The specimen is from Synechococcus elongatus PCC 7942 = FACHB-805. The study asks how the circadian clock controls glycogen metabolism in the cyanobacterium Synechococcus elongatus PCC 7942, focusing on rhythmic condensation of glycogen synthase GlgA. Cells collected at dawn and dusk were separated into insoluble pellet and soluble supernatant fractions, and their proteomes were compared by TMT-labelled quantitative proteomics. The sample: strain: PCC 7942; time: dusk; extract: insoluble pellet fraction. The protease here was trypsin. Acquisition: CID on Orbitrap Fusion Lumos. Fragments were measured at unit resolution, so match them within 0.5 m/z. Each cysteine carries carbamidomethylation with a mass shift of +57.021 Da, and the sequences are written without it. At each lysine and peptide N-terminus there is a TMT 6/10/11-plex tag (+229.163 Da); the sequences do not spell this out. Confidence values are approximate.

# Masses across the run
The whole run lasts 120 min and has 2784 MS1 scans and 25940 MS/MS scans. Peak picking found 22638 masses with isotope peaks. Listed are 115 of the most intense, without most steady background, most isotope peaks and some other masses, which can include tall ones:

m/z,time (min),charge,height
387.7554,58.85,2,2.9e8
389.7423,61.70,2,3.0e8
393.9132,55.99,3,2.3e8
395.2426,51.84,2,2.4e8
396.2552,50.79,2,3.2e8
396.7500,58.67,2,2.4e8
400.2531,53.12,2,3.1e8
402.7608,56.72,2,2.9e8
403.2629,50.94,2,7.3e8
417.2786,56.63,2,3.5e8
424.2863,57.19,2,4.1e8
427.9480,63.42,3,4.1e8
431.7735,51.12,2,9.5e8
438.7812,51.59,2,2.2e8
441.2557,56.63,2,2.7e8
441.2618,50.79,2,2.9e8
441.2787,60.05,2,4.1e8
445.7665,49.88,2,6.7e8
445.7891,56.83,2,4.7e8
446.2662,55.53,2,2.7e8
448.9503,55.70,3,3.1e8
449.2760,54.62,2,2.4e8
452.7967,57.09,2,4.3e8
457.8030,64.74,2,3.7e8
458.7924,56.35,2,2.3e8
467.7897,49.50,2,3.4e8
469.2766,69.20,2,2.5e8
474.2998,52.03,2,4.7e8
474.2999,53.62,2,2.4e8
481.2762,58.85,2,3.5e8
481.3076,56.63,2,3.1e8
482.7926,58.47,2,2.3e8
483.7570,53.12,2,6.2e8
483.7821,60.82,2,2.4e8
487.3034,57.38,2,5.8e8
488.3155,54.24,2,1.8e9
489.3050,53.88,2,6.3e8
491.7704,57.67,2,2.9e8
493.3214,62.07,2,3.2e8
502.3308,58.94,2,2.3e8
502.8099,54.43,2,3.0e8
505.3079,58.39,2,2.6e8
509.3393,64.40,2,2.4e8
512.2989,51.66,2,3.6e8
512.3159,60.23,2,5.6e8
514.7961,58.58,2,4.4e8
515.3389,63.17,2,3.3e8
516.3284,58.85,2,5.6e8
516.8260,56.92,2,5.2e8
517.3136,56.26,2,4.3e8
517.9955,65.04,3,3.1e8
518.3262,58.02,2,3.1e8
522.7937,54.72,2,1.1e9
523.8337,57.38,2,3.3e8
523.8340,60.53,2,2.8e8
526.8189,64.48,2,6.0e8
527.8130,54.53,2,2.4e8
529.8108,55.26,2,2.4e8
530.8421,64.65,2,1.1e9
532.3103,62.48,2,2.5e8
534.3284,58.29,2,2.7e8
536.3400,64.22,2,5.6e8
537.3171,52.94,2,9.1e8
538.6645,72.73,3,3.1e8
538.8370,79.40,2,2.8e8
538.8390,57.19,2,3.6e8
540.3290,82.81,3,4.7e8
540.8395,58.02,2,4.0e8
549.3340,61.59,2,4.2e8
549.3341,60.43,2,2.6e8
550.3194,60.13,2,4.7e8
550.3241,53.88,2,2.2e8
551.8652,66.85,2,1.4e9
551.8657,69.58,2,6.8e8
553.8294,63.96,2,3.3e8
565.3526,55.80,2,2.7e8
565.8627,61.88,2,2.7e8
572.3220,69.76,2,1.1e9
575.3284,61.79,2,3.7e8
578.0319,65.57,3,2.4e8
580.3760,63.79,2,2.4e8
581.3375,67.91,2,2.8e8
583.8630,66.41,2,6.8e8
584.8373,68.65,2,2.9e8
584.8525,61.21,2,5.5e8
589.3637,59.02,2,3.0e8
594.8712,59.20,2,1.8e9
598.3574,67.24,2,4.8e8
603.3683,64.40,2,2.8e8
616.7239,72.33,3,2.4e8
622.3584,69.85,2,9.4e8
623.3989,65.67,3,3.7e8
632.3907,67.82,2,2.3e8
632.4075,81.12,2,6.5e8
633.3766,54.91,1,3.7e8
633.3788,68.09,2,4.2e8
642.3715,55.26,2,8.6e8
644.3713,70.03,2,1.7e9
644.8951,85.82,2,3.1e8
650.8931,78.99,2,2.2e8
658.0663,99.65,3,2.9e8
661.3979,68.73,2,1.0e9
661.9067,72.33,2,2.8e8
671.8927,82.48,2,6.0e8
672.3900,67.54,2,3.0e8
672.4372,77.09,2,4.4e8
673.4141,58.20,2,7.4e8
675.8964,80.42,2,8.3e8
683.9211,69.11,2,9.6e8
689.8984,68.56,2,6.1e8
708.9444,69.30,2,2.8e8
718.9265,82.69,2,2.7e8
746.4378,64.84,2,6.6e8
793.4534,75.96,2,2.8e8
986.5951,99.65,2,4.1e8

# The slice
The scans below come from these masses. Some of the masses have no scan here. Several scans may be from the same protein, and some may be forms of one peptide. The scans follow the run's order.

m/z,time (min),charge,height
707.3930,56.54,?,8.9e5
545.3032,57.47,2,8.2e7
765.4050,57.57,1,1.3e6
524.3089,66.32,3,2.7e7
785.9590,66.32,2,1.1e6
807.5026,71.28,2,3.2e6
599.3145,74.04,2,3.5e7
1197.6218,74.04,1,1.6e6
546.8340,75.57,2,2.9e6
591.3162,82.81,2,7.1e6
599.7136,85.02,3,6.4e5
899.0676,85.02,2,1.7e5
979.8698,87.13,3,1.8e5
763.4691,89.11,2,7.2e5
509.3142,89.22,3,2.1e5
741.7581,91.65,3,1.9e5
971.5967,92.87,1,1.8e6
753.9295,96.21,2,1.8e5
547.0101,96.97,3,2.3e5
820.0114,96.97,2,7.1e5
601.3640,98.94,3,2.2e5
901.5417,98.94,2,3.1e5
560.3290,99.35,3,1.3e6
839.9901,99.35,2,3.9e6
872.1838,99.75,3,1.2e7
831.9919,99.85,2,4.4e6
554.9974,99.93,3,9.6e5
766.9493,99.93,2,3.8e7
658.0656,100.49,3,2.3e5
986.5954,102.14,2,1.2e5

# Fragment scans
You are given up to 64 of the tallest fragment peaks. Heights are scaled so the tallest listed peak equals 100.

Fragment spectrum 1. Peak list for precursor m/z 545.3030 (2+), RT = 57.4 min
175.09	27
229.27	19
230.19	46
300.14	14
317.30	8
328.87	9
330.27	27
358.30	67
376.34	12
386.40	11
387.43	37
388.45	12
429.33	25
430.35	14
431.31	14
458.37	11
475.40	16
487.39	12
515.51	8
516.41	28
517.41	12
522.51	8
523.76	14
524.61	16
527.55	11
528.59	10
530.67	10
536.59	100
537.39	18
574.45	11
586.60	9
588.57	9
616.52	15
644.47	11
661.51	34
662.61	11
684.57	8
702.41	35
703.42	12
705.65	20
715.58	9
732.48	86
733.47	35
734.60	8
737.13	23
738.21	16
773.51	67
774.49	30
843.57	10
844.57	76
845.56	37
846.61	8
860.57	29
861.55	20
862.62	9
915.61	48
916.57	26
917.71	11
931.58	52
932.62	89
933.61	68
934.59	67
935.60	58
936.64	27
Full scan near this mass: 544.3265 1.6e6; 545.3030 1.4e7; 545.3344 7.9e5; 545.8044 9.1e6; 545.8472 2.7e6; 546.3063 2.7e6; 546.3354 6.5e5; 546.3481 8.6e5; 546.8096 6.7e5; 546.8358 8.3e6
Assigned peaks:
m/z 175.09: y(1)
m/z 317.30: y(3)
m/z 574.45: y(5)
m/z 661.51: y(6)
m/z 732.48: y(7)
m/z 358.30: b(1)
m/z 429.33: b(2)
m/z 516.41: b(3)
m/z 702.41: b(4)
m/z 773.51: b(5)
m/z 844.57: b(6)
m/z 915.61: b(7)
m/z 684.57: b(4)-H2O
m/z 330.27: a(1)
m/z 536.59: prec-H2O++
m/z 517.41: b(3) M+1
m/z 662.61: y(6) M+1
m/z 703.42: b(4) M+1
m/z 733.47: y(7) M+1
m/z 774.49: b(5) M+1
m/z 845.56: b(6) M+1
m/z 916.57: b(7) M+1
Matches:
1. QASWAAAR (confidence 0.99)
Source protein: Bicarbonate-binding protein CmpA (cmpA, P39660)

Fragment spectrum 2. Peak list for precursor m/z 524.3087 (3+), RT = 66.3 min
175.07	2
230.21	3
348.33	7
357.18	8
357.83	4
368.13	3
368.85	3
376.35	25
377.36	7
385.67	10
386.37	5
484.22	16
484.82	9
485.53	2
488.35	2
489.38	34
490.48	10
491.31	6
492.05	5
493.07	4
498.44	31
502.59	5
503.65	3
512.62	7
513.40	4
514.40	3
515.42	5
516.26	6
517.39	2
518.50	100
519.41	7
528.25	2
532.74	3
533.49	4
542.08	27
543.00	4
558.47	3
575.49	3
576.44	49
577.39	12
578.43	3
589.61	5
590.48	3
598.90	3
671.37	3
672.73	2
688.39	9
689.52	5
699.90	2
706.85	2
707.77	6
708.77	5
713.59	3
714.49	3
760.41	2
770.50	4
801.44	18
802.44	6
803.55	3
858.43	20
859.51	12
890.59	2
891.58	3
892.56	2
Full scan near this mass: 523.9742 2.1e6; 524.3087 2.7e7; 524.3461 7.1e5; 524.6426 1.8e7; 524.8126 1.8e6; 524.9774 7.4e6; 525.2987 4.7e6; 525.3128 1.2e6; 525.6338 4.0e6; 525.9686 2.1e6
Assigned peaks:
m/z 376.35: y(1)
m/z 489.38: y(2)
m/z 576.44: y(3)
m/z 713.59: y(4)
m/z 357.18: y(4)++
m/z 770.50: y(5)
m/z 385.67: y(5)++
m/z 688.39: b(4)
m/z 801.44: b(5)
m/z 858.43: b(6)
m/z 498.44: b(7)++
m/z 542.08: b(8)++
m/z 671.37: b(4)-NH3
m/z 518.50: prec-H2O+++
m/z 377.36: y(1) M+1
m/z 490.48: y(2) M+1
m/z 577.39: y(3) M+1
m/z 689.52: b(4) M+1
m/z 802.44: b(5) M+1
m/z 859.51: b(6) M+1
Matches:
1. TNWGIGHSLK (confidence 0.99)
Source protein: Photosystem I P700 chlorophyll a apoprotein A1 (psaA, Q31LJ0)

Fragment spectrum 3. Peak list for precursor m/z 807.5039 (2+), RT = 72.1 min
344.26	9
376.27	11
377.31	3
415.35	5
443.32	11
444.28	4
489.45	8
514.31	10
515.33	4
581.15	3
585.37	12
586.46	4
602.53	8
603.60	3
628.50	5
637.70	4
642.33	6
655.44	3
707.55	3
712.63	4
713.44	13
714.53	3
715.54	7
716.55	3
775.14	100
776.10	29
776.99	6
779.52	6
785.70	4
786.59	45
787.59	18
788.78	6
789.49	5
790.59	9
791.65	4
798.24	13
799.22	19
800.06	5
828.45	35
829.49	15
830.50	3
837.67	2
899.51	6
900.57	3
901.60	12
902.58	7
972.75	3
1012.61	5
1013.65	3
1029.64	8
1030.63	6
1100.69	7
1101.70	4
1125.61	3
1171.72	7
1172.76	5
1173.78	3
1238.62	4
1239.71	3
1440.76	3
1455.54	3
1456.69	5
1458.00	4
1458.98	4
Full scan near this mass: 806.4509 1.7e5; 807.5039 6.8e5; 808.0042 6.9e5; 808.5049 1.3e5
Assigned peaks: none made
Matches: no confident match

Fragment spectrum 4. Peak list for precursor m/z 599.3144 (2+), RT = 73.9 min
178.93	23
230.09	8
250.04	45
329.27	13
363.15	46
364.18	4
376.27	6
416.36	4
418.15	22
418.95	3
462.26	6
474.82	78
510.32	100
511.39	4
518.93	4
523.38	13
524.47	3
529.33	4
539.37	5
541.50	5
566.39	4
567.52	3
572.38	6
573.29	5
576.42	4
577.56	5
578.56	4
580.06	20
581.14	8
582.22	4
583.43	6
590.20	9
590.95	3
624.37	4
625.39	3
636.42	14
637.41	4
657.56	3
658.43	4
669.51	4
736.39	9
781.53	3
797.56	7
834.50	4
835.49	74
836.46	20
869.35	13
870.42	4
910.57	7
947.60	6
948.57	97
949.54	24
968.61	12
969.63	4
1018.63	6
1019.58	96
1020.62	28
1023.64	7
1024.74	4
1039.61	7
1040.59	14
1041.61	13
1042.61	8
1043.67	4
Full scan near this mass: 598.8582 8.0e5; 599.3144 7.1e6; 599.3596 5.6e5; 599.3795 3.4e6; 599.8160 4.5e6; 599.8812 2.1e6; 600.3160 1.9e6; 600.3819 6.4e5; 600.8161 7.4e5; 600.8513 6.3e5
Assigned peaks:
m/z 178.93: y(1)
m/z 250.04: y(2)
m/z 363.15: y(3)
m/z 462.26: y(4)
m/z 869.35: y(7)
m/z 329.27: b(1)
m/z 573.29: b(3)
m/z 736.39: b(4)
m/z 835.49: b(5)
m/z 948.57: b(6)
m/z 1019.58: b(7)
m/z 590.20: prec-H2O++
m/z 364.18: y(3) M+1
m/z 836.46: b(5) M+1
m/z 870.42: y(7) M+1
m/z 949.54: b(6) M+1
m/z 1020.62: b(7) M+1
Matches:
1. VPM(ox)YVLAC (confidence 0.90)
2. VP(ox)MYVLAC (confidence 0.05)
Too few site-determining ions to place the modification firmly.
Source protein: Bicarbonate-binding protein CmpA (cmpA, P39660)

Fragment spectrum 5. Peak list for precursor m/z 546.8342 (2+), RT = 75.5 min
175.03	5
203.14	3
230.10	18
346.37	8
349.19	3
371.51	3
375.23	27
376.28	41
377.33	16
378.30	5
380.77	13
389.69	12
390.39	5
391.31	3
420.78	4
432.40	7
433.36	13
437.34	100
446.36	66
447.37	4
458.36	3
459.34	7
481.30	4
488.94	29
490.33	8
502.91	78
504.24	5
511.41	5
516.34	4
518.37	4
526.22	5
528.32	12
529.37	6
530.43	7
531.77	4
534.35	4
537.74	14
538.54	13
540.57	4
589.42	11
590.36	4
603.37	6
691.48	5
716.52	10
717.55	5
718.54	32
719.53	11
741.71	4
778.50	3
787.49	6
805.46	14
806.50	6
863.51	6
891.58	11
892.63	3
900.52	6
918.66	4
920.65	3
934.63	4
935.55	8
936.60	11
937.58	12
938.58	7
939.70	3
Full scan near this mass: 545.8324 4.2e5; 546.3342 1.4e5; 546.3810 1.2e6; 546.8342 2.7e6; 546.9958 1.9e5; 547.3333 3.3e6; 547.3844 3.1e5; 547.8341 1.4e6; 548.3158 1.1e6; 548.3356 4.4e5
Assigned peaks:
m/z 175.03: y(1)
m/z 375.23: y(3)
m/z 504.24: y(4)
m/z 603.37: y(5)
m/z 716.52: y(6)
m/z 490.33: b(2)
m/z 589.42: b(3)
m/z 718.54: b(4)
m/z 805.46: b(5)
m/z 918.66: b(6)
m/z 787.49: b(5)-H2O
m/z 900.52: b(6)-H2O
m/z 349.19: a(1)
m/z 537.74: prec-H2O++
m/z 590.36: b(3) M+1
m/z 717.55: y(6) M+1
m/z 719.53: b(4) M+1
m/z 806.50: b(5) M+1
Matches:
1. FLVESIR (confidence 0.99)
Source protein: Bicarbonate-binding protein CmpA (cmpA, P39660)

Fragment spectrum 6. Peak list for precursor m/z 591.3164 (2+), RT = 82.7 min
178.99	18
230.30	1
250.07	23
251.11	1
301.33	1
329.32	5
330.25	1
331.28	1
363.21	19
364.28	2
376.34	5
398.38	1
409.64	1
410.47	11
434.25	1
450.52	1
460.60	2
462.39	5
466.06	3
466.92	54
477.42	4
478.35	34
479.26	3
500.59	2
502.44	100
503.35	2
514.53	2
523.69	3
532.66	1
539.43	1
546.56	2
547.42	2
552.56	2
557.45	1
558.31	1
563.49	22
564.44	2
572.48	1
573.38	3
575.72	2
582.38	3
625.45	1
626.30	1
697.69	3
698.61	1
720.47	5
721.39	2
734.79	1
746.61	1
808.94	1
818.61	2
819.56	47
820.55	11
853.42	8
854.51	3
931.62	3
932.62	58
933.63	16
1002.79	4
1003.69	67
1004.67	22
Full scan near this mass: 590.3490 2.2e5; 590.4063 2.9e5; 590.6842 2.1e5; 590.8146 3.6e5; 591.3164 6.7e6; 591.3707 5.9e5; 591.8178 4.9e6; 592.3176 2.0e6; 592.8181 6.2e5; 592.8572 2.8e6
Compared with scan 4, this peptide measures about 16.00 Da lighter. Recurring here: that scan's b(1), y(1), y(2), y(3) and y(4). Moved by the same mass: scan 4's b(4) to 720.47, b(5) to 819.56, b(6) to 932.62, b(7) to 1003.69, y(7) to 853.42.
Assigned peaks:
m/z 178.99: y(1)
m/z 250.07: y(2)
m/z 363.21: y(3)
m/z 462.39: y(4)
m/z 853.42: y(7)
m/z 329.32: b(1)
m/z 720.47: b(4)
m/z 819.56: b(5)
m/z 932.62: b(6)
m/z 1003.69: b(7)
m/z 582.38: prec-H2O++
m/z 364.28: y(3) M+1
m/z 721.39: b(4) M+1
m/z 820.55: b(5) M+1
m/z 854.51: y(7) M+1
m/z 933.63: b(6) M+1
m/z 1004.67: b(7) M+1
Matches:
1. VPMYVLAC (confidence 0.99)
Source protein: Bicarbonate-binding protein CmpA (cmpA, P39660)

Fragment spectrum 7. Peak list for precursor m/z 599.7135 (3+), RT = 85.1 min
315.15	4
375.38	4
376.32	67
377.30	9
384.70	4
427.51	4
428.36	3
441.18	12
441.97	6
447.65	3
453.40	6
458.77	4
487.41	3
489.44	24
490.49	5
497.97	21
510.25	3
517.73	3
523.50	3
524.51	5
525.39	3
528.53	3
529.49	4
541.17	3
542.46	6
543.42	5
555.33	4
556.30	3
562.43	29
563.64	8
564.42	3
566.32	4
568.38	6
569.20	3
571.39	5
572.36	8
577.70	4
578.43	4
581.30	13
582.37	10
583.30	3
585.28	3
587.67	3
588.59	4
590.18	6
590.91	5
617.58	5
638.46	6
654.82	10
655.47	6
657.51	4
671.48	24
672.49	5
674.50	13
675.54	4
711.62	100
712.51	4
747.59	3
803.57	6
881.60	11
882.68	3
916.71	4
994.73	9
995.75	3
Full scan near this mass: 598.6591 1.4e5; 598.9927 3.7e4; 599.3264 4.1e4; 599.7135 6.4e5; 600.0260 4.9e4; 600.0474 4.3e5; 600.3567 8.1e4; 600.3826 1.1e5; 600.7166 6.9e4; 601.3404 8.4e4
Assigned peaks:
m/z 376.32: y(1)
m/z 489.44: y(2)
m/z 674.50: y(4)
m/z 803.57: y(5)
m/z 916.71: y(6)
m/z 671.48: b(4)
m/z 881.60: b(6)
m/z 441.18: b(6)++
m/z 994.73: b(7)
m/z 497.97: b(7)++
m/z 562.43: b(8)++
m/z 654.82: b(10)++
m/z 711.62: b(11)++
m/z 377.30: y(1) M+1
m/z 490.49: y(2) M+1
m/z 672.49: b(4) M+1
m/z 675.54: y(4) M+1
m/z 882.68: b(6) M+1
m/z 995.75: b(7) M+1
Matches:
1. SILQPILEGQIK (confidence 0.99)
Source protein: Bicarbonate-binding protein CmpA (cmpA, P39660)

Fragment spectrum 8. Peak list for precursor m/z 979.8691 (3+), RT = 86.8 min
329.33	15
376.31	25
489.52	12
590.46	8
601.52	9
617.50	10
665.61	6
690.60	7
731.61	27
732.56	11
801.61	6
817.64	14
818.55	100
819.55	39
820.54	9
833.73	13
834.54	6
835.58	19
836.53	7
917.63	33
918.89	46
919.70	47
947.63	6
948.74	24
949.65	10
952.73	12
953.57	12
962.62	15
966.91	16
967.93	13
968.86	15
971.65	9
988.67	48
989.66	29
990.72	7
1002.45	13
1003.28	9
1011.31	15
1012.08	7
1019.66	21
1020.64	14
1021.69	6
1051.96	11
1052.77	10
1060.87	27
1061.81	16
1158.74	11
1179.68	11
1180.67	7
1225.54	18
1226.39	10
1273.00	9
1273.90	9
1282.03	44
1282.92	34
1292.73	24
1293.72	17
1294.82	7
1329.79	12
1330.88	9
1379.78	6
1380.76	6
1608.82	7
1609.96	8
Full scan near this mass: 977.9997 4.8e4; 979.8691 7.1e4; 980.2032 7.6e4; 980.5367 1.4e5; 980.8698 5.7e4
Against scan 4, the neutral mass is about 1739.97 Da heavier. The peaks in common include scan 4's b(1), b(5), b(6) and b(7).
Assigned peaks:
m/z 376.31: y(1)
m/z 489.52: y(2)
m/z 617.50: y(3)
m/z 731.61: y(4)
m/z 818.55: y(5)
m/z 917.63: y(6)
m/z 988.67: y(7)
m/z 1158.74: y(9)
m/z 1329.79: y(11)
m/z 665.61: y(11)++
m/z 329.33: b(1)
m/z 835.58: b(5)
m/z 948.74: b(6)
m/z 1019.66: b(7)
m/z 1179.68: b(8)
m/z 590.46: b(8)++
m/z 1292.73: b(9)
m/z 1379.78: b(10)
m/z 690.60: b(10)++
m/z 1608.82: b(12)
m/z 833.73: b(13)++
m/z 918.89: b(15)++
m/z 1011.31: b(17)++
m/z 1060.87: b(18)++
m/z 1225.54: b(21)++
m/z 1282.03: b(22)++
m/z 801.61: y(5)-NH3
m/z 971.65: y(7)-NH3
m/z 1051.96: y(18)++ or b(18)-H2O++
m/z 1273.00: b(22)-H2O++ or y(10)
m/z 732.56: y(4) M+1
m/z 819.55: y(5) M+1
m/z 836.53: b(5) M+1
m/z 949.65: b(6) M+1
m/z 989.66: y(7) M+1
m/z 1020.64: b(7) M+1
m/z 1180.67: b(8) M+1
m/z 1293.72: b(9) M+1
m/z 1330.88: y(11) M+1
m/z 1380.76: b(10) M+1
m/z 1609.96: b(12) M+1
Matches:
1. VPM(ox)YVLACLSTQGNGIAVSNQLK (confidence 0.99)
Source protein: Bicarbonate-binding protein CmpA (cmpA, P39660)

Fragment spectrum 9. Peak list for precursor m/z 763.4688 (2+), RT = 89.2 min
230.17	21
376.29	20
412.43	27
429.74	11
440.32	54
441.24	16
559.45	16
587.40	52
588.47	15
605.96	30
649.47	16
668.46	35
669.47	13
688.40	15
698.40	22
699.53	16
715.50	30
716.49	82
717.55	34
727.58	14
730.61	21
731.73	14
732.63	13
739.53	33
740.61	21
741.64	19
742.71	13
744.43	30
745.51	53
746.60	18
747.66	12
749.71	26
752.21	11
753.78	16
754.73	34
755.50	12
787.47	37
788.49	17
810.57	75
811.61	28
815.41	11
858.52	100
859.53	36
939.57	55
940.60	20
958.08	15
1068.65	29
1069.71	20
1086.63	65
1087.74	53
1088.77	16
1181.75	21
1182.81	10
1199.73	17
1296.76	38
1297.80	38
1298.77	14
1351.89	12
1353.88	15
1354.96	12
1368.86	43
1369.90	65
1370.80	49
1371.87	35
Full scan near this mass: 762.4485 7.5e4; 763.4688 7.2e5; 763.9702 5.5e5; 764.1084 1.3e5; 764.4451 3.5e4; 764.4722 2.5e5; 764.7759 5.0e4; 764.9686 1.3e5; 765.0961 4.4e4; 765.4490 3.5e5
Assigned peaks:
m/z 668.46: y(6)
m/z 739.53: y(7)
m/z 810.57: y(8)
m/z 939.57: y(9)
m/z 1086.63: y(10)
m/z 1199.73: y(11)
m/z 440.32: b(2)
m/z 587.40: b(3)
m/z 716.49: b(4)
m/z 787.47: b(5)
m/z 858.52: b(6)
m/z 1068.65: b(8)
m/z 1181.75: b(9)
m/z 1351.89: b(11)
m/z 698.40: b(4)-H2O
m/z 412.43: a(2)
m/z 559.45: a(3)
m/z 688.40: a(4)
m/z 754.73: prec-H2O++
m/z 441.24: b(2) M+1
m/z 588.47: b(3) M+1
m/z 669.47: y(6) M+1
m/z 717.55: b(4) M+1
m/z 788.49: b(5) M+1
m/z 811.61: y(8) M+1
m/z 859.53: b(6) M+1
m/z 940.60: y(9) M+1
m/z 1069.71: b(8) M+1
m/z 1087.74: y(10) M+1
m/z 1182.81: b(9) M+1
Matches:
1. PIFEAAPLIIGR (confidence 0.99)
Source protein: Bicarbonate-binding protein CmpA (cmpA, P39660)

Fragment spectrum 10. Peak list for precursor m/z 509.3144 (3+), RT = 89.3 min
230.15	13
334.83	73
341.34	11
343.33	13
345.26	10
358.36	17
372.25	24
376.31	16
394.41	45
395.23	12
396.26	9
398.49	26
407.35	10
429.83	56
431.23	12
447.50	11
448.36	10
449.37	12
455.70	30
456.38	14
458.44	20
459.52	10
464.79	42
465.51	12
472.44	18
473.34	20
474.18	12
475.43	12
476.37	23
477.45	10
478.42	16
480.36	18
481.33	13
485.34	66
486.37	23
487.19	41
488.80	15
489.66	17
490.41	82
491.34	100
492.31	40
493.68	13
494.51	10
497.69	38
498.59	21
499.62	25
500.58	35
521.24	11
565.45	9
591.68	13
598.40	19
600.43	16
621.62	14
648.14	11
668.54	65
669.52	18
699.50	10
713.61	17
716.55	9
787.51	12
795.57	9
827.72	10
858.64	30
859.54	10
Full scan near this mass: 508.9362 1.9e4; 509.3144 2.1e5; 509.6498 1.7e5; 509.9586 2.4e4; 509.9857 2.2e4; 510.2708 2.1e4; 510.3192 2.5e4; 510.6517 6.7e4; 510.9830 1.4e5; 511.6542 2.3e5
Same neutral mass as scan 9, in a different charge state and at about the same time. Recurring here: scan 9's b(4), b(5), b(6) and y(6).
Assigned peaks:
m/z 345.26: y(3)
m/z 458.44: y(4)
m/z 668.54: y(6)
m/z 334.83: y(6)++
m/z 600.43: y(11)++
m/z 716.55: b(4)
m/z 787.51: b(5)
m/z 858.64: b(6)
m/z 429.83: b(6)++
m/z 478.42: b(7)++
m/z 648.14: b(10)++
m/z 591.68: b(9)++ or y(11)-H2O++
m/z 669.52: y(6) M+1
m/z 859.54: b(6) M+1
Matches:
1. PIFEAAPLIIGR (confidence 0.75)
2. another sequence or form (confidence 0.25)
Source protein: Bicarbonate-binding protein CmpA (cmpA, P39660), if the peptide is right

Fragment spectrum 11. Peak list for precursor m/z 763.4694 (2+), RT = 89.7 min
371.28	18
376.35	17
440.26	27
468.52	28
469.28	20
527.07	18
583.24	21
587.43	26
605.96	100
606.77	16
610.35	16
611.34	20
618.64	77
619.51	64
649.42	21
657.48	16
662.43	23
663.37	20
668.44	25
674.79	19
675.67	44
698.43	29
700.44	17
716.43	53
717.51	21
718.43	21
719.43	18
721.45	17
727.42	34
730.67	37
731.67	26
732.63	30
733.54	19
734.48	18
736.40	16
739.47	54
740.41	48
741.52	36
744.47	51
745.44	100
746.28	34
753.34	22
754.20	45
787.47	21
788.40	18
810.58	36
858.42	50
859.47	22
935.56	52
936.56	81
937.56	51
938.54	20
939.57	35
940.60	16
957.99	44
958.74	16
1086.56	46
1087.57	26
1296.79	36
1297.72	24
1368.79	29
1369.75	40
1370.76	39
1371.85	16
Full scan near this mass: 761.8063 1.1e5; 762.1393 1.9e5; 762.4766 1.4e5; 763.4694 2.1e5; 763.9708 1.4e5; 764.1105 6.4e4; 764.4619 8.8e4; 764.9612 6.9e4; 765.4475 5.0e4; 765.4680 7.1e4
The same precursor as scan 9. The peaks in common include that scan's b(4), b(5), b(6), y(6), y(7), y(8), y(9) and y(10).
Assigned peaks:
m/z 668.44: y(6)
m/z 739.47: y(7)
m/z 810.58: y(8)
m/z 939.57: y(9)
m/z 1086.56: y(10)
m/z 440.26: b(2)
m/z 587.43: b(3)
m/z 716.43: b(4)
m/z 787.47: b(5)
m/z 858.42: b(6)
m/z 721.45: y(7)-H2O
m/z 698.43: b(4)-H2O
m/z 754.20: prec-H2O++
m/z 717.51: b(4) M+1
m/z 859.47: b(6) M+1
m/z 940.60: y(9) M+1
m/z 1087.57: y(10) M+1
Matches:
1. PIFEAAPLIIGR (confidence 0.80)
2. another sequence or form (confidence 0.20)
Source protein: Bicarbonate-binding protein CmpA (cmpA, P39660), if the peptide is right

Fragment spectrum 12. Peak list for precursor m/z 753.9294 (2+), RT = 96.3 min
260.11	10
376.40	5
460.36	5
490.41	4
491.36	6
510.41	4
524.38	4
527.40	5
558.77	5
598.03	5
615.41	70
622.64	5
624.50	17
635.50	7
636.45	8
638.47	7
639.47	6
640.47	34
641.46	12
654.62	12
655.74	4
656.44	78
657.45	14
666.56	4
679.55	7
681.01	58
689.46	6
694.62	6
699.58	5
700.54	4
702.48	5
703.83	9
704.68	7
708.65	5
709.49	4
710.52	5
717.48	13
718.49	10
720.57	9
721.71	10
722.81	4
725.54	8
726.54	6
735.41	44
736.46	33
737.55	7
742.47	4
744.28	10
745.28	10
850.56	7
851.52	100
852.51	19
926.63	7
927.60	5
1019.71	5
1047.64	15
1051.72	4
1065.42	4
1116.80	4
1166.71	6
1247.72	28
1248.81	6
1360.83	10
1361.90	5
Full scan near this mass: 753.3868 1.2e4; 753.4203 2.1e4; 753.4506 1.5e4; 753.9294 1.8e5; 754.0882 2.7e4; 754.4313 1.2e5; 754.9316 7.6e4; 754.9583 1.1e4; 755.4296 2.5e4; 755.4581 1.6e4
Assigned peaks:
m/z 260.11: y(2)
m/z 460.36: y(4)
m/z 656.44: y(6)
m/z 491.36: b(2)
m/z 851.52: b(5)
m/z 1047.64: b(7)
m/z 1247.72: b(9)
m/z 1360.83: b(10)
m/z 735.41: b(4)-NH3
m/z 1019.71: a(7)
m/z 745.28: prec-H2O++
m/z 657.45: y(6) M+1
m/z 1248.81: b(9) M+1
m/z 1361.90: b(10) M+1
Matches:
1. NFFNVPVSILQ (confidence 0.99)
Source protein: Bicarbonate-binding protein CmpA (cmpA, P39660)

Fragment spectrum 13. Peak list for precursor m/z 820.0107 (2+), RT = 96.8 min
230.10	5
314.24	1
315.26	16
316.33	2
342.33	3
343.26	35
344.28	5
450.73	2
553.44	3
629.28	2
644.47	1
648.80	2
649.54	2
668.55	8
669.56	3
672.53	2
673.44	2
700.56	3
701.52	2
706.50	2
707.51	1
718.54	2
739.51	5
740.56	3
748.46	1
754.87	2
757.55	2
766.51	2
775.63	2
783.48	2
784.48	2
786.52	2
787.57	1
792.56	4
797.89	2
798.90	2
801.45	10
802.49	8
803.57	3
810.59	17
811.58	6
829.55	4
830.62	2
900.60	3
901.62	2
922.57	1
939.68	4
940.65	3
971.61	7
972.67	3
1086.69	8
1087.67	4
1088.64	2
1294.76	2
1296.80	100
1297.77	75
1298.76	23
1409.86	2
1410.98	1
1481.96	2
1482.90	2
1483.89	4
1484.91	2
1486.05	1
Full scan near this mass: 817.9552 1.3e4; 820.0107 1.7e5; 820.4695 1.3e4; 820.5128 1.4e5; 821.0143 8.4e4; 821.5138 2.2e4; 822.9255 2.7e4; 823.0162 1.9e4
Against scan 9, the neutral mass is about 113.08 Da heavier. Recurring here: scan 9's y(6), y(7), y(8), y(9) and y(10). Shifted by that mass: that scan's b(3) to 700.56 (b(4) here), b(4) to 829.55 (b(5) here), b(5) to 900.60 (b(6) here), b(6) to 971.61 (b(7) here).
Assigned peaks:
m/z 668.55: y(6)
m/z 739.51: y(7)
m/z 810.59: y(8)
m/z 939.68: y(9)
m/z 1086.69: y(10)
m/z 1296.80: y(12)
m/z 343.26: b(1)
m/z 700.56: b(4)
m/z 829.55: b(5)
m/z 900.60: b(6)
m/z 971.61: b(7)
m/z 792.56: y(8)-H2O
m/z 315.26: a(1)
m/z 801.45: a(5)
m/z 669.56: y(6) M+1
m/z 701.52: b(4) M+1
m/z 740.56: y(7) M+1
m/z 830.62: b(5) M+1
m/z 901.62: b(6) M+1
m/z 940.65: y(9) M+1
m/z 972.67: b(7) M+1
m/z 1087.67: y(10) M+1
m/z 1297.77: y(12) M+1
Matches:
1. IPIFEAAPLIIGR (confidence 0.99)
Source protein: Bicarbonate-binding protein CmpA (cmpA, P39660)

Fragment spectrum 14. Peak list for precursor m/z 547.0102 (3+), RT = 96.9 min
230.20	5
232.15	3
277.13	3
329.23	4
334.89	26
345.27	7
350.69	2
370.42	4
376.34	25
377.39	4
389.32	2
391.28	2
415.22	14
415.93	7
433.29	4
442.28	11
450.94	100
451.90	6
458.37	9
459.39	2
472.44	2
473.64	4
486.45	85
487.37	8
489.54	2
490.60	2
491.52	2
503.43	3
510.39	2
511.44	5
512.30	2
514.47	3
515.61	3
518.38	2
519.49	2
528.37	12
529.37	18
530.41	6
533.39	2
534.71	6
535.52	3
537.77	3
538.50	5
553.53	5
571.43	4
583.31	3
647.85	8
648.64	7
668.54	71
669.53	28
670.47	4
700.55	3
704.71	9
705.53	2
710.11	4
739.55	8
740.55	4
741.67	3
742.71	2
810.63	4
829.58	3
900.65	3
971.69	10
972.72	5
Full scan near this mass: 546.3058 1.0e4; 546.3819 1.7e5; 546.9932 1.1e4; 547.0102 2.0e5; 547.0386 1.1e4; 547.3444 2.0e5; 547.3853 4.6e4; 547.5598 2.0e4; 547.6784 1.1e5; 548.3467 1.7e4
The same neutral mass as scan 13, at another charge and at about the same time. Shared peaks include scan 13's b(4), b(5), b(6), b(7), y(6), y(7) and y(8).
Assigned peaks:
m/z 232.15: y(2)
m/z 345.27: y(3)
m/z 458.37: y(4)
m/z 571.43: y(5)
m/z 668.54: y(6)
m/z 334.89: y(6)++
m/z 739.55: y(7)
m/z 370.42: y(7)++
m/z 810.63: y(8)
m/z 700.55: b(4)
m/z 829.58: b(5)
m/z 415.22: b(5)++
m/z 900.65: b(6)
m/z 450.94: b(6)++
m/z 971.69: b(7)
m/z 486.45: b(7)++
m/z 704.71: b(11)++
m/z 459.39: y(4) M+1
m/z 669.53: y(6) M+1
m/z 740.55: y(7) M+1
m/z 972.72: b(7) M+1
Matches:
1. IPIFEAAPLIIGR (confidence 0.99)
Source protein: Bicarbonate-binding protein CmpA (cmpA, P39660)

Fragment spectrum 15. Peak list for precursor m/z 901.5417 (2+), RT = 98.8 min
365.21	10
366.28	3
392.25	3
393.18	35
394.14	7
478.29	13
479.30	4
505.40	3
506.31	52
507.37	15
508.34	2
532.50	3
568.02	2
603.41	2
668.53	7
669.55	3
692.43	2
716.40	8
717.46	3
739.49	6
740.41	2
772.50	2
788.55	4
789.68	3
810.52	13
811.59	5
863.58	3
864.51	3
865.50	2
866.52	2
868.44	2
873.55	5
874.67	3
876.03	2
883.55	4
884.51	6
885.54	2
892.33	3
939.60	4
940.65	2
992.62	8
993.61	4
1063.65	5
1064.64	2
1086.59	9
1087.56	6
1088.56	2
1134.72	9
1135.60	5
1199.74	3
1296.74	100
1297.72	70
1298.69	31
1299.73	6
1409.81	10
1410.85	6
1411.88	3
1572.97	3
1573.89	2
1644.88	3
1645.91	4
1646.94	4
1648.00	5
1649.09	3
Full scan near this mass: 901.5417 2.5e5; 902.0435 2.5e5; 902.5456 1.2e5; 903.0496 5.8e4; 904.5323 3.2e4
Compared with scan 14, the neutral mass is about 163.06 Da heavier. Recurring here: that scan's y(6), y(7) and y(8). Moved by the same mass: that scan's b(4) to 863.58 (b(5) here), b(5) to 992.62 (b(6) here), b(6) to 1063.65 (b(7) here), b(7) to 1134.72 (b(8) here).
Assigned peaks:
m/z 668.53: y(6)
m/z 739.49: y(7)
m/z 810.52: y(8)
m/z 939.60: y(9)
m/z 1086.59: y(10)
m/z 1199.74: y(11)
m/z 1296.74: y(12)
m/z 1409.81: y(13)
m/z 393.18: b(1)
m/z 506.31: b(2)
m/z 603.41: b(3)
m/z 716.40: b(4)
m/z 863.58: b(5)
m/z 992.62: b(6)
m/z 1063.65: b(7)
m/z 1134.72: b(8)
m/z 365.21: a(1)
m/z 478.29: a(2)
m/z 394.14: b(1) M+1
m/z 507.37: b(2) M+1
m/z 669.55: y(6) M+1
m/z 717.46: b(4) M+1
m/z 740.41: y(7) M+1
m/z 811.59: y(8) M+1
m/z 940.65: y(9) M+1
m/z 993.61: b(6) M+1
m/z 1064.64: b(7) M+1
m/z 1087.56: y(10) M+1
m/z 1135.60: b(8) M+1
m/z 1297.72: y(12) M+1
m/z 1410.85: y(13) M+1
Matches:
1. YIPIFEAAPLIIGR (confidence 0.99)
Source protein: Bicarbonate-binding protein CmpA (cmpA, P39660)

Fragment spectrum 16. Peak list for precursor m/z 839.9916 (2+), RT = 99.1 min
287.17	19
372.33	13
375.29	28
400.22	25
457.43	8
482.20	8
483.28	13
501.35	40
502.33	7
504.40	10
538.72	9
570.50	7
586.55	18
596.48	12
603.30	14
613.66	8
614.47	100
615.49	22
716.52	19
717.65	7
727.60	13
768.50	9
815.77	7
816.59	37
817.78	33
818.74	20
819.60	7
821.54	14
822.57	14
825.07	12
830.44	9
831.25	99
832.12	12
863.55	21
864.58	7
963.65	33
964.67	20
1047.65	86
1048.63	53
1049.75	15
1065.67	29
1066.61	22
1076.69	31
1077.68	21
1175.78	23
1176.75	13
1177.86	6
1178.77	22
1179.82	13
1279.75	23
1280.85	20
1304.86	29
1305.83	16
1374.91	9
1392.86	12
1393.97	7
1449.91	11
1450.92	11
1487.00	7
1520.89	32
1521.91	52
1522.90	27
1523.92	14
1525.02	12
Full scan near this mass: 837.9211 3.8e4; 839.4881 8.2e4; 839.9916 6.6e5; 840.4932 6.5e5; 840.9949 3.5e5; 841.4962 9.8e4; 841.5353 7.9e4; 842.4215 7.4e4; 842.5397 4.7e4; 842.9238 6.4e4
Against scan 5, this peptide measures about 586.31 Da heavier. Shared peaks include that scan's y(3), y(4), y(5) and y(6). Shifted by that mass: that scan's b(2) to 1076.69 (b(7) here), b(3) to 1175.78 (b(8) here), b(4) to 1304.86 (b(9) here).
Assigned peaks:
m/z 375.29: y(3)
m/z 504.40: y(4)
m/z 603.30: y(5)
m/z 716.52: y(6)
m/z 863.55: y(7)
m/z 1065.67: y(8)
m/z 1178.77: y(9)
m/z 1279.75: y(10)
m/z 1392.86: y(11)
m/z 287.17: b(1)
m/z 400.22: b(2)
m/z 501.35: b(3)
m/z 614.47: b(4)
m/z 816.59: b(5)
m/z 963.65: b(6)
m/z 1076.69: b(7)
m/z 1175.78: b(8)
m/z 1304.86: b(9)
m/z 483.28: b(3)-H2O
m/z 596.48: b(4)-H2O
m/z 1487.00: b(11)-H2O
m/z 372.33: a(2)
m/z 586.55: a(4)
m/z 831.25: prec-H2O++
m/z 502.33: b(3) M+1
m/z 615.49: b(4) M+1
m/z 717.65: y(6) M+1
m/z 864.58: y(7) M+1
m/z 964.67: b(6) M+1
m/z 1066.61: y(8) M+1
m/z 1077.68: b(7) M+1
m/z 1176.75: b(8) M+1
m/z 1179.82: y(9) M+1
m/z 1280.85: y(10) M+1
m/z 1305.83: b(9) M+1
m/z 1393.97: y(11) M+1
Matches:
1. GLTLW(ox)FLVESIR (confidence 0.90)
Source protein: Bicarbonate-binding protein CmpA (cmpA, P39660)

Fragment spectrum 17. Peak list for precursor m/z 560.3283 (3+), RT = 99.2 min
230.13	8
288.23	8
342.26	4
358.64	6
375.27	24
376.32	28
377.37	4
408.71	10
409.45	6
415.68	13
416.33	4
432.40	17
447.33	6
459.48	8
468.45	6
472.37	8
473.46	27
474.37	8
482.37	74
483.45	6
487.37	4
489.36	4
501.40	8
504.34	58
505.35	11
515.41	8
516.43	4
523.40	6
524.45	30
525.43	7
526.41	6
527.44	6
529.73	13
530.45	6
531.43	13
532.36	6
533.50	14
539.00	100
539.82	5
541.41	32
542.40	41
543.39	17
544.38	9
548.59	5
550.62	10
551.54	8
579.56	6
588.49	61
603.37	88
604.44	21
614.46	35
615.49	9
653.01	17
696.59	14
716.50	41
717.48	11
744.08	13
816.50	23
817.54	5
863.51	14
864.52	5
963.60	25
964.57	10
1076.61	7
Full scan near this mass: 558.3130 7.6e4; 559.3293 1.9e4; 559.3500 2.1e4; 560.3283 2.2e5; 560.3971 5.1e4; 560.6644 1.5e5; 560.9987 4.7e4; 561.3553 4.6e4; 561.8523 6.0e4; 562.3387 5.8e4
Same neutral mass as scan 16, at another charge and at about the same time. Shared peaks include that scan's b(5), b(6), b(7), y(3), y(4), y(5), y(6) and y(7).
Assigned peaks:
m/z 288.23: y(2)
m/z 375.27: y(3)
m/z 504.34: y(4)
m/z 603.37: y(5)
m/z 716.50: y(6)
m/z 863.51: y(7)
m/z 432.40: y(7)++
m/z 533.50: y(8)++
m/z 501.40: b(3)
m/z 614.46: b(4)
m/z 816.50: b(5)
m/z 963.60: b(6)
m/z 482.37: b(6)++
m/z 1076.61: b(7)
m/z 539.00: b(7)++
m/z 588.49: b(8)++
m/z 653.01: b(9)++
m/z 696.59: b(10)++
m/z 487.37: y(4)-NH3
m/z 524.45: y(8)-H2O++
m/z 579.56: b(8)-H2O++
m/z 744.08: b(11)-H2O++
m/z 473.46: b(6)-H2O++ or a(3)
m/z 505.35: y(4) M+1
m/z 604.44: y(5) M+1
m/z 615.49: b(4) M+1
m/z 717.48: y(6) M+1
m/z 817.54: b(5) M+1
m/z 864.52: y(7) M+1
m/z 964.57: b(6) M+1
Matches:
1. GLTLW(ox)FLVESIR (confidence 0.90)
Source protein: Bicarbonate-binding protein CmpA (cmpA, P39660)

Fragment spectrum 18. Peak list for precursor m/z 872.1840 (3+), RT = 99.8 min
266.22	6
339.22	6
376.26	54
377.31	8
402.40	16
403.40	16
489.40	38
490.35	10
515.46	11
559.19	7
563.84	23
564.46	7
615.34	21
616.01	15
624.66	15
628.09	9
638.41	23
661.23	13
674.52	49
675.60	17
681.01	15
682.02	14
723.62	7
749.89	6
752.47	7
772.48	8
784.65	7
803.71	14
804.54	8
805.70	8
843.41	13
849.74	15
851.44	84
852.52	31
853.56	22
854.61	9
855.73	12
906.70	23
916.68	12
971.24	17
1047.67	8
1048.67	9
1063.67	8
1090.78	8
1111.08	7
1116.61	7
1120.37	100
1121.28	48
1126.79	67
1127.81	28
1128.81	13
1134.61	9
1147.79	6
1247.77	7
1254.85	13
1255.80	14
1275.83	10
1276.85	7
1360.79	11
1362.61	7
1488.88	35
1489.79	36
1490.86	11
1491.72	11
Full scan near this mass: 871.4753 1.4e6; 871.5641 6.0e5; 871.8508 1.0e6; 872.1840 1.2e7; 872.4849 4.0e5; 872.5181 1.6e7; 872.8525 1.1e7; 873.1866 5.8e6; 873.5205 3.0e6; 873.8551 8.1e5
Compared with scan 7, this peptide measures about 817.41 Da heavier. Shared peaks include scan 7's y(1), y(2), y(4) and y(6). Shifted by that mass, divided by the ion's charge: that scan's b(4) to 1488.88 (b(11) here), b(7)++ to 906.70 (b(14)++ here), b(8)++ to 971.24 (b(15)++ here), b(10)++ to 1063.67 (b(17)++ here), b(11)++ to 1120.37 (b(18)++ here).
Assigned peaks:
m/z 376.26: y(1)
m/z 489.40: y(2)
m/z 674.52: y(4)
m/z 402.40: y(5)++
m/z 916.68: y(6)
m/z 515.46: y(7)++
m/z 1126.79: y(8)
m/z 563.84: y(8)++
m/z 1254.85: y(9)
m/z 628.09: y(9)++
m/z 638.41: b(3)
m/z 752.47: b(4)
m/z 851.44: b(5)
m/z 1047.67: b(7)
m/z 1134.61: b(8)
m/z 1247.77: b(9)
m/z 624.66: b(9)++
m/z 1360.79: b(10)
m/z 681.01: b(10)++
m/z 1488.88: b(11)
m/z 906.70: b(14)++
m/z 971.24: b(15)++
m/z 1063.67: b(17)++
m/z 1120.37: b(18)++
m/z 1116.61: b(8)-H2O
m/z 615.34: b(9)-H2O++
m/z 1111.08: b(18)-H2O++
m/z 377.31: y(1) M+1
m/z 490.35: y(2) M+1
m/z 675.60: y(4) M+1
m/z 852.52: b(5) M+1
m/z 1127.81: y(8) M+1
m/z 1489.79: b(11) M+1
Matches:
1. NFFNVPVSILQPILEGQIK (confidence 0.99)
Source protein: Bicarbonate-binding protein CmpA (cmpA, P39660)

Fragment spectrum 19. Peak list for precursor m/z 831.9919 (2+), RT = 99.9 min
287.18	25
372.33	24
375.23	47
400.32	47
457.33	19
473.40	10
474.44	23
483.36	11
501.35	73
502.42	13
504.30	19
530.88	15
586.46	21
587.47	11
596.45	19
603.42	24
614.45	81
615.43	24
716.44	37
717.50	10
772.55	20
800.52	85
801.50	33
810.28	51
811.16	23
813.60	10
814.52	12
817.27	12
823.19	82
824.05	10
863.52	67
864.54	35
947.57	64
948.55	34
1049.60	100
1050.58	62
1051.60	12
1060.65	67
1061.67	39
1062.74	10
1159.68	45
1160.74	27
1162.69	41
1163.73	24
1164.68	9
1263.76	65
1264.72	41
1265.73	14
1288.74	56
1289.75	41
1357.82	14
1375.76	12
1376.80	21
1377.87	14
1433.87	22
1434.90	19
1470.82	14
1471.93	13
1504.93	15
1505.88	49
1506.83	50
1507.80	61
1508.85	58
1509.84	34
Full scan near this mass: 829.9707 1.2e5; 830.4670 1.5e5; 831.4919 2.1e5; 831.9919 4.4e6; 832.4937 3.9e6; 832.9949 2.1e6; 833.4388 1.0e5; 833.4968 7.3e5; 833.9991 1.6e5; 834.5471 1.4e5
Compared with scan 17, the neutral mass is about 15.99 Da lighter. Shared peaks include scan 17's b(3), b(4), y(3), y(4), y(5), y(6) and y(7). Shifted by that mass: that scan's b(5) to 800.52, b(6) to 947.57, b(7) to 1060.65.
Assigned peaks:
m/z 375.23: y(3)
m/z 504.30: y(4)
m/z 603.42: y(5)
m/z 716.44: y(6)
m/z 863.52: y(7)
m/z 1049.60: y(8)
m/z 1162.69: y(9)
m/z 1263.76: y(10)
m/z 1376.80: y(11)
m/z 287.18: b(1)
m/z 400.32: b(2)
m/z 501.35: b(3)
m/z 614.45: b(4)
m/z 800.52: b(5)
m/z 947.57: b(6)
m/z 1060.65: b(7)
m/z 1159.68: b(8)
m/z 1288.74: b(9)
m/z 1375.76: b(10)
m/z 483.36: b(3)-H2O
m/z 596.45: b(4)-H2O
m/z 1357.82: b(10)-H2O
m/z 1470.82: b(11)-H2O
m/z 372.33: a(2)
m/z 473.40: a(3)
m/z 586.46: a(4)
m/z 772.55: a(5)
m/z 823.19: prec-H2O++
m/z 502.42: b(3) M+1
m/z 615.43: b(4) M+1
m/z 717.50: y(6) M+1
m/z 801.50: b(5) M+1
m/z 864.54: y(7) M+1
m/z 948.55: b(6) M+1
m/z 1050.58: y(8) M+1
m/z 1061.67: b(7) M+1
m/z 1160.74: b(8) M+1
m/z 1163.73: y(9) M+1
m/z 1264.72: y(10) M+1
m/z 1289.75: b(9) M+1
m/z 1377.87: y(11) M+1
m/z 1471.93: b(11)-H2O M+1
Matches:
1. GLTLWFLVESIR (confidence 0.99)
Source protein: Bicarbonate-binding protein CmpA (cmpA, P39660)

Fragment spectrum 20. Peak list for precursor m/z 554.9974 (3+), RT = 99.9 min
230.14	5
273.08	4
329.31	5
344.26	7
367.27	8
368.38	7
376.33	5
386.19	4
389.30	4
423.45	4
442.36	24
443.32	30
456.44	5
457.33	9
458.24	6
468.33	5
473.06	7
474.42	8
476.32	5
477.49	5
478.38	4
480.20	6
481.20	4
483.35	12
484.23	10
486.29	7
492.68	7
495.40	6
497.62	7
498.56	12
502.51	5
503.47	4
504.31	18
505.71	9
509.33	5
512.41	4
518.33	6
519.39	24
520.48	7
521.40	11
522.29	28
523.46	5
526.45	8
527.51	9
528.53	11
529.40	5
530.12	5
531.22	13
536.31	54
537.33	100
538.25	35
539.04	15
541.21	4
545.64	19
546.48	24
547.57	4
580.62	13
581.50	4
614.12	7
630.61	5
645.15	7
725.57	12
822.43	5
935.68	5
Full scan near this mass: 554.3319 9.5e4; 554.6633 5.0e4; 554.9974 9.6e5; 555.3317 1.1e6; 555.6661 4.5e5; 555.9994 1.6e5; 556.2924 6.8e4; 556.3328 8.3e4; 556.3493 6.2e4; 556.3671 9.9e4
Against scan 17, this peptide measures about 15.99 Da lighter. Recurring here: scan 17's y(4). Shifted by that mass, divided by the ion's charge: that scan's b(6)++ to 474.42, b(7)++ to 531.22, b(8)++ to 580.62.
Assigned peaks:
m/z 504.31: y(4)
m/z 474.42: b(6)++
m/z 531.22: b(7)++
m/z 580.62: b(8)++
m/z 486.29: y(4)-H2O
m/z 483.35: b(3)-H2O
Matches:
1. GLTLWFLVESIR (confidence 0.90)
Source protein: Bicarbonate-binding protein CmpA (cmpA, P39660)

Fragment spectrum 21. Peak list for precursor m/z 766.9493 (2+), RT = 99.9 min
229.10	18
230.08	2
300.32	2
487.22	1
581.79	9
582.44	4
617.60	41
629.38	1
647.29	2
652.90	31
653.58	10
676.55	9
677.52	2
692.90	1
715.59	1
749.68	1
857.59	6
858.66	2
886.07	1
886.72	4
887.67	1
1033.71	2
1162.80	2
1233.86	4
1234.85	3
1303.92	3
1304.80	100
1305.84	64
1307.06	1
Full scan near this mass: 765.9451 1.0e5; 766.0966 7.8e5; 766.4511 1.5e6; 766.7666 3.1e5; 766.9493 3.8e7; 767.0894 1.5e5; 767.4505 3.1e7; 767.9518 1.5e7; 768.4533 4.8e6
Assigned peaks:
m/z 229.10: y(2)
m/z 300.32: y(3)
m/z 857.59: y(8)
m/z 676.55: b(4)
m/z 886.72: b(6)
m/z 1033.71: b(7)
m/z 1162.80: b(8)
m/z 1233.86: b(9)
m/z 1304.80: b(10)
m/z 677.52: b(4) M+1
m/z 887.67: b(6) M+1
m/z 1234.85: b(9) M+1
m/z 1305.84: b(10) M+1
Matches:
1. LGYIPIFEAAPL (confidence 0.99)
Source protein: Bicarbonate-binding protein CmpA (cmpA, P39660)

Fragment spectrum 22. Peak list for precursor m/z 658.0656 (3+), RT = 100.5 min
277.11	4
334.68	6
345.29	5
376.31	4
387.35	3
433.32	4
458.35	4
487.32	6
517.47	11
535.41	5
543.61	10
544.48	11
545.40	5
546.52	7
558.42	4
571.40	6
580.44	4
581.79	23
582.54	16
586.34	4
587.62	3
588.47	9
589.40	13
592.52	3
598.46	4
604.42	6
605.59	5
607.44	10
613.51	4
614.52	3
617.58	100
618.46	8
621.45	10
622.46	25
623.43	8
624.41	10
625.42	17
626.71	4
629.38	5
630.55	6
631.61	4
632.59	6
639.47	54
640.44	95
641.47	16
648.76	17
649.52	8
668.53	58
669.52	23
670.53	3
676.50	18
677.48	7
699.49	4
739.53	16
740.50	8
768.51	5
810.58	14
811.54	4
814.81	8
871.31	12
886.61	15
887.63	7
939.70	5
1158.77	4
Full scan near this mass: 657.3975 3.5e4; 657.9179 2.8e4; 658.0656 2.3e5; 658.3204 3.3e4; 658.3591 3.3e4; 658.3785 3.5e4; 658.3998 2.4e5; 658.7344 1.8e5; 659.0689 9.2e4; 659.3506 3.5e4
Relative to scan 15, the neutral mass is about 170.11 Da heavier. Recurring here: that scan's y(6), y(7), y(8) and y(9). Moved by the same mass: that scan's b(2) to 676.50 (b(4) here), b(4) to 886.61 (b(6) here).
Assigned peaks:
m/z 345.29: y(3)
m/z 458.35: y(4)
m/z 571.40: y(5)
m/z 668.53: y(6)
m/z 739.53: y(7)
m/z 810.58: y(8)
m/z 939.70: y(9)
m/z 648.76: y(12)++
m/z 676.50: b(4)
m/z 886.61: b(6)
m/z 517.47: b(7)++
m/z 581.79: b(8)++
m/z 617.58: b(9)++
m/z 814.81: b(13)++
m/z 871.31: b(14)++
m/z 669.52: y(6) M+1
m/z 677.48: b(4) M+1
m/z 740.50: y(7) M+1
m/z 811.54: y(8) M+1
m/z 887.63: b(6) M+1
Matches:
1. LGYIPIFEAAPLIIGR (confidence 0.99)
Source protein: Bicarbonate-binding protein CmpA (cmpA, P39660)

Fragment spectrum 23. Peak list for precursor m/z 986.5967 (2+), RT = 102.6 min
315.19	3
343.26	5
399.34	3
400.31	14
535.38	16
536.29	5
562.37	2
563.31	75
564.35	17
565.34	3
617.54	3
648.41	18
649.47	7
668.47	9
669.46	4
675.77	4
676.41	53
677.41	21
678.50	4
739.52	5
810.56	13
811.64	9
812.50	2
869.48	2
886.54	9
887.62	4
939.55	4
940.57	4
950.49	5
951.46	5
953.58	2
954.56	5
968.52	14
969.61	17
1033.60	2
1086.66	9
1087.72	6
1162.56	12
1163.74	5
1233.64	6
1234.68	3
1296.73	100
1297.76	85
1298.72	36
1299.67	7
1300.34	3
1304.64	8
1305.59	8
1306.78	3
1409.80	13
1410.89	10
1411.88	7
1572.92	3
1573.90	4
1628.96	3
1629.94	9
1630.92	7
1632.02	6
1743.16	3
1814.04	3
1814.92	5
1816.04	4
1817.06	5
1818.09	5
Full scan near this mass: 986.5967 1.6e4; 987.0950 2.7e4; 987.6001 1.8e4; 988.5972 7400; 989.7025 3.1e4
Same neutral mass as scan 22, at another charge, but 2 min later. Recurring here: that scan's b(4), b(6), y(6), y(7), y(8) and y(9).
Assigned peaks:
m/z 668.47: y(6)
m/z 739.52: y(7)
m/z 810.56: y(8)
m/z 939.55: y(9)
m/z 1086.66: y(10)
m/z 1296.73: y(12)
m/z 1409.80: y(13)
m/z 1572.92: y(14)
m/z 1629.94: y(15)
m/z 343.26: b(1)
m/z 400.31: b(2)
m/z 563.31: b(3)
m/z 676.41: b(4)
m/z 886.54: b(6)
m/z 1033.60: b(7)
m/z 1162.56: b(8)
m/z 1233.64: b(9)
m/z 1304.64: b(10)
m/z 869.48: b(6)-NH3
m/z 315.19: a(1)
m/z 535.38: a(3)
m/z 648.41: a(4)
m/z 564.35: b(3) M+1
m/z 669.46: y(6) M+1
m/z 677.41: b(4) M+1
m/z 811.64: y(8) M+1
m/z 887.62: b(6) M+1
m/z 1087.72: y(10) M+1
m/z 1163.74: b(8) M+1
m/z 1234.68: b(9) M+1
m/z 1297.76: y(12) M+1
m/z 1410.89: y(13) M+1
m/z 1630.92: y(15) M+1
Matches:
1. LGYIPIFEAAPLIIGR (confidence 0.99)
Source protein: Bicarbonate-binding protein CmpA (cmpA, P39660)

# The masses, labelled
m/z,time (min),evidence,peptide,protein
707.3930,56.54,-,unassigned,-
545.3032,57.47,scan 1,QASWAAAR,cmpA
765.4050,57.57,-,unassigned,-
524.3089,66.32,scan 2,TNWGIGHSLK,psaA
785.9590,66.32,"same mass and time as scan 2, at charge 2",TNWGIGHSLK,psaA
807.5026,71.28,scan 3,unassigned,-
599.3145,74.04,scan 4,VPM(ox)YVLAC (site uncertain),cmpA
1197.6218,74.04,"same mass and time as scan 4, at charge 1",VPM(ox)YVLAC (site uncertain),cmpA
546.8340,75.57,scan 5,FLVESIR,cmpA
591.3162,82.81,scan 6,VPMYVLAC,cmpA
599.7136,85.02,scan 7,SILQPILEGQIK,cmpA
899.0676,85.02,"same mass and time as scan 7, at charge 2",SILQPILEGQIK,cmpA
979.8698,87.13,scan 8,VPM(ox)YVLACLSTQGNGIAVSNQLK,cmpA
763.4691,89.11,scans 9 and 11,PIFEAAPLIIGR,cmpA
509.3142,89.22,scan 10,PIFEAAPLIIGR (uncertain),"cmpA, if the peptide is right"
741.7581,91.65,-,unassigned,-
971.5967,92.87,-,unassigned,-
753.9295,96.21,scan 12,NFFNVPVSILQ,cmpA
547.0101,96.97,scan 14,IPIFEAAPLIIGR,cmpA
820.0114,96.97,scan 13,IPIFEAAPLIIGR,cmpA
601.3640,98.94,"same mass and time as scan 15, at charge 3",YIPIFEAAPLIIGR,cmpA
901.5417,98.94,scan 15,YIPIFEAAPLIIGR,cmpA
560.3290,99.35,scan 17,GLTLW(ox)FLVESIR,cmpA
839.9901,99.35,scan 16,GLTLW(ox)FLVESIR,cmpA
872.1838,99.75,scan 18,NFFNVPVSILQPILEGQIK,cmpA
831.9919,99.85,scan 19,GLTLWFLVESIR,cmpA
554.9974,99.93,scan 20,GLTLWFLVESIR,cmpA
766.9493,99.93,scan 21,LGYIPIFEAAPL,cmpA
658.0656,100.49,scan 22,LGYIPIFEAAPLIIGR,cmpA
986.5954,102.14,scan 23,LGYIPIFEAAPLIIGR,cmpA

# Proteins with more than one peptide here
- Scans 1, 4, 5, 6, 7, 8, 9, 12, 13, 14, 15, 16, 17, 18, 19, 20, 21, 22 and 23: 13 peptides of Bicarbonate-binding protein CmpA (cmpA, P39660). These scans cover residues 61-76, 93-100, 136-158, 315-333 and 364-375 of its 450 residues. Scans 10 and 11 may belong here too.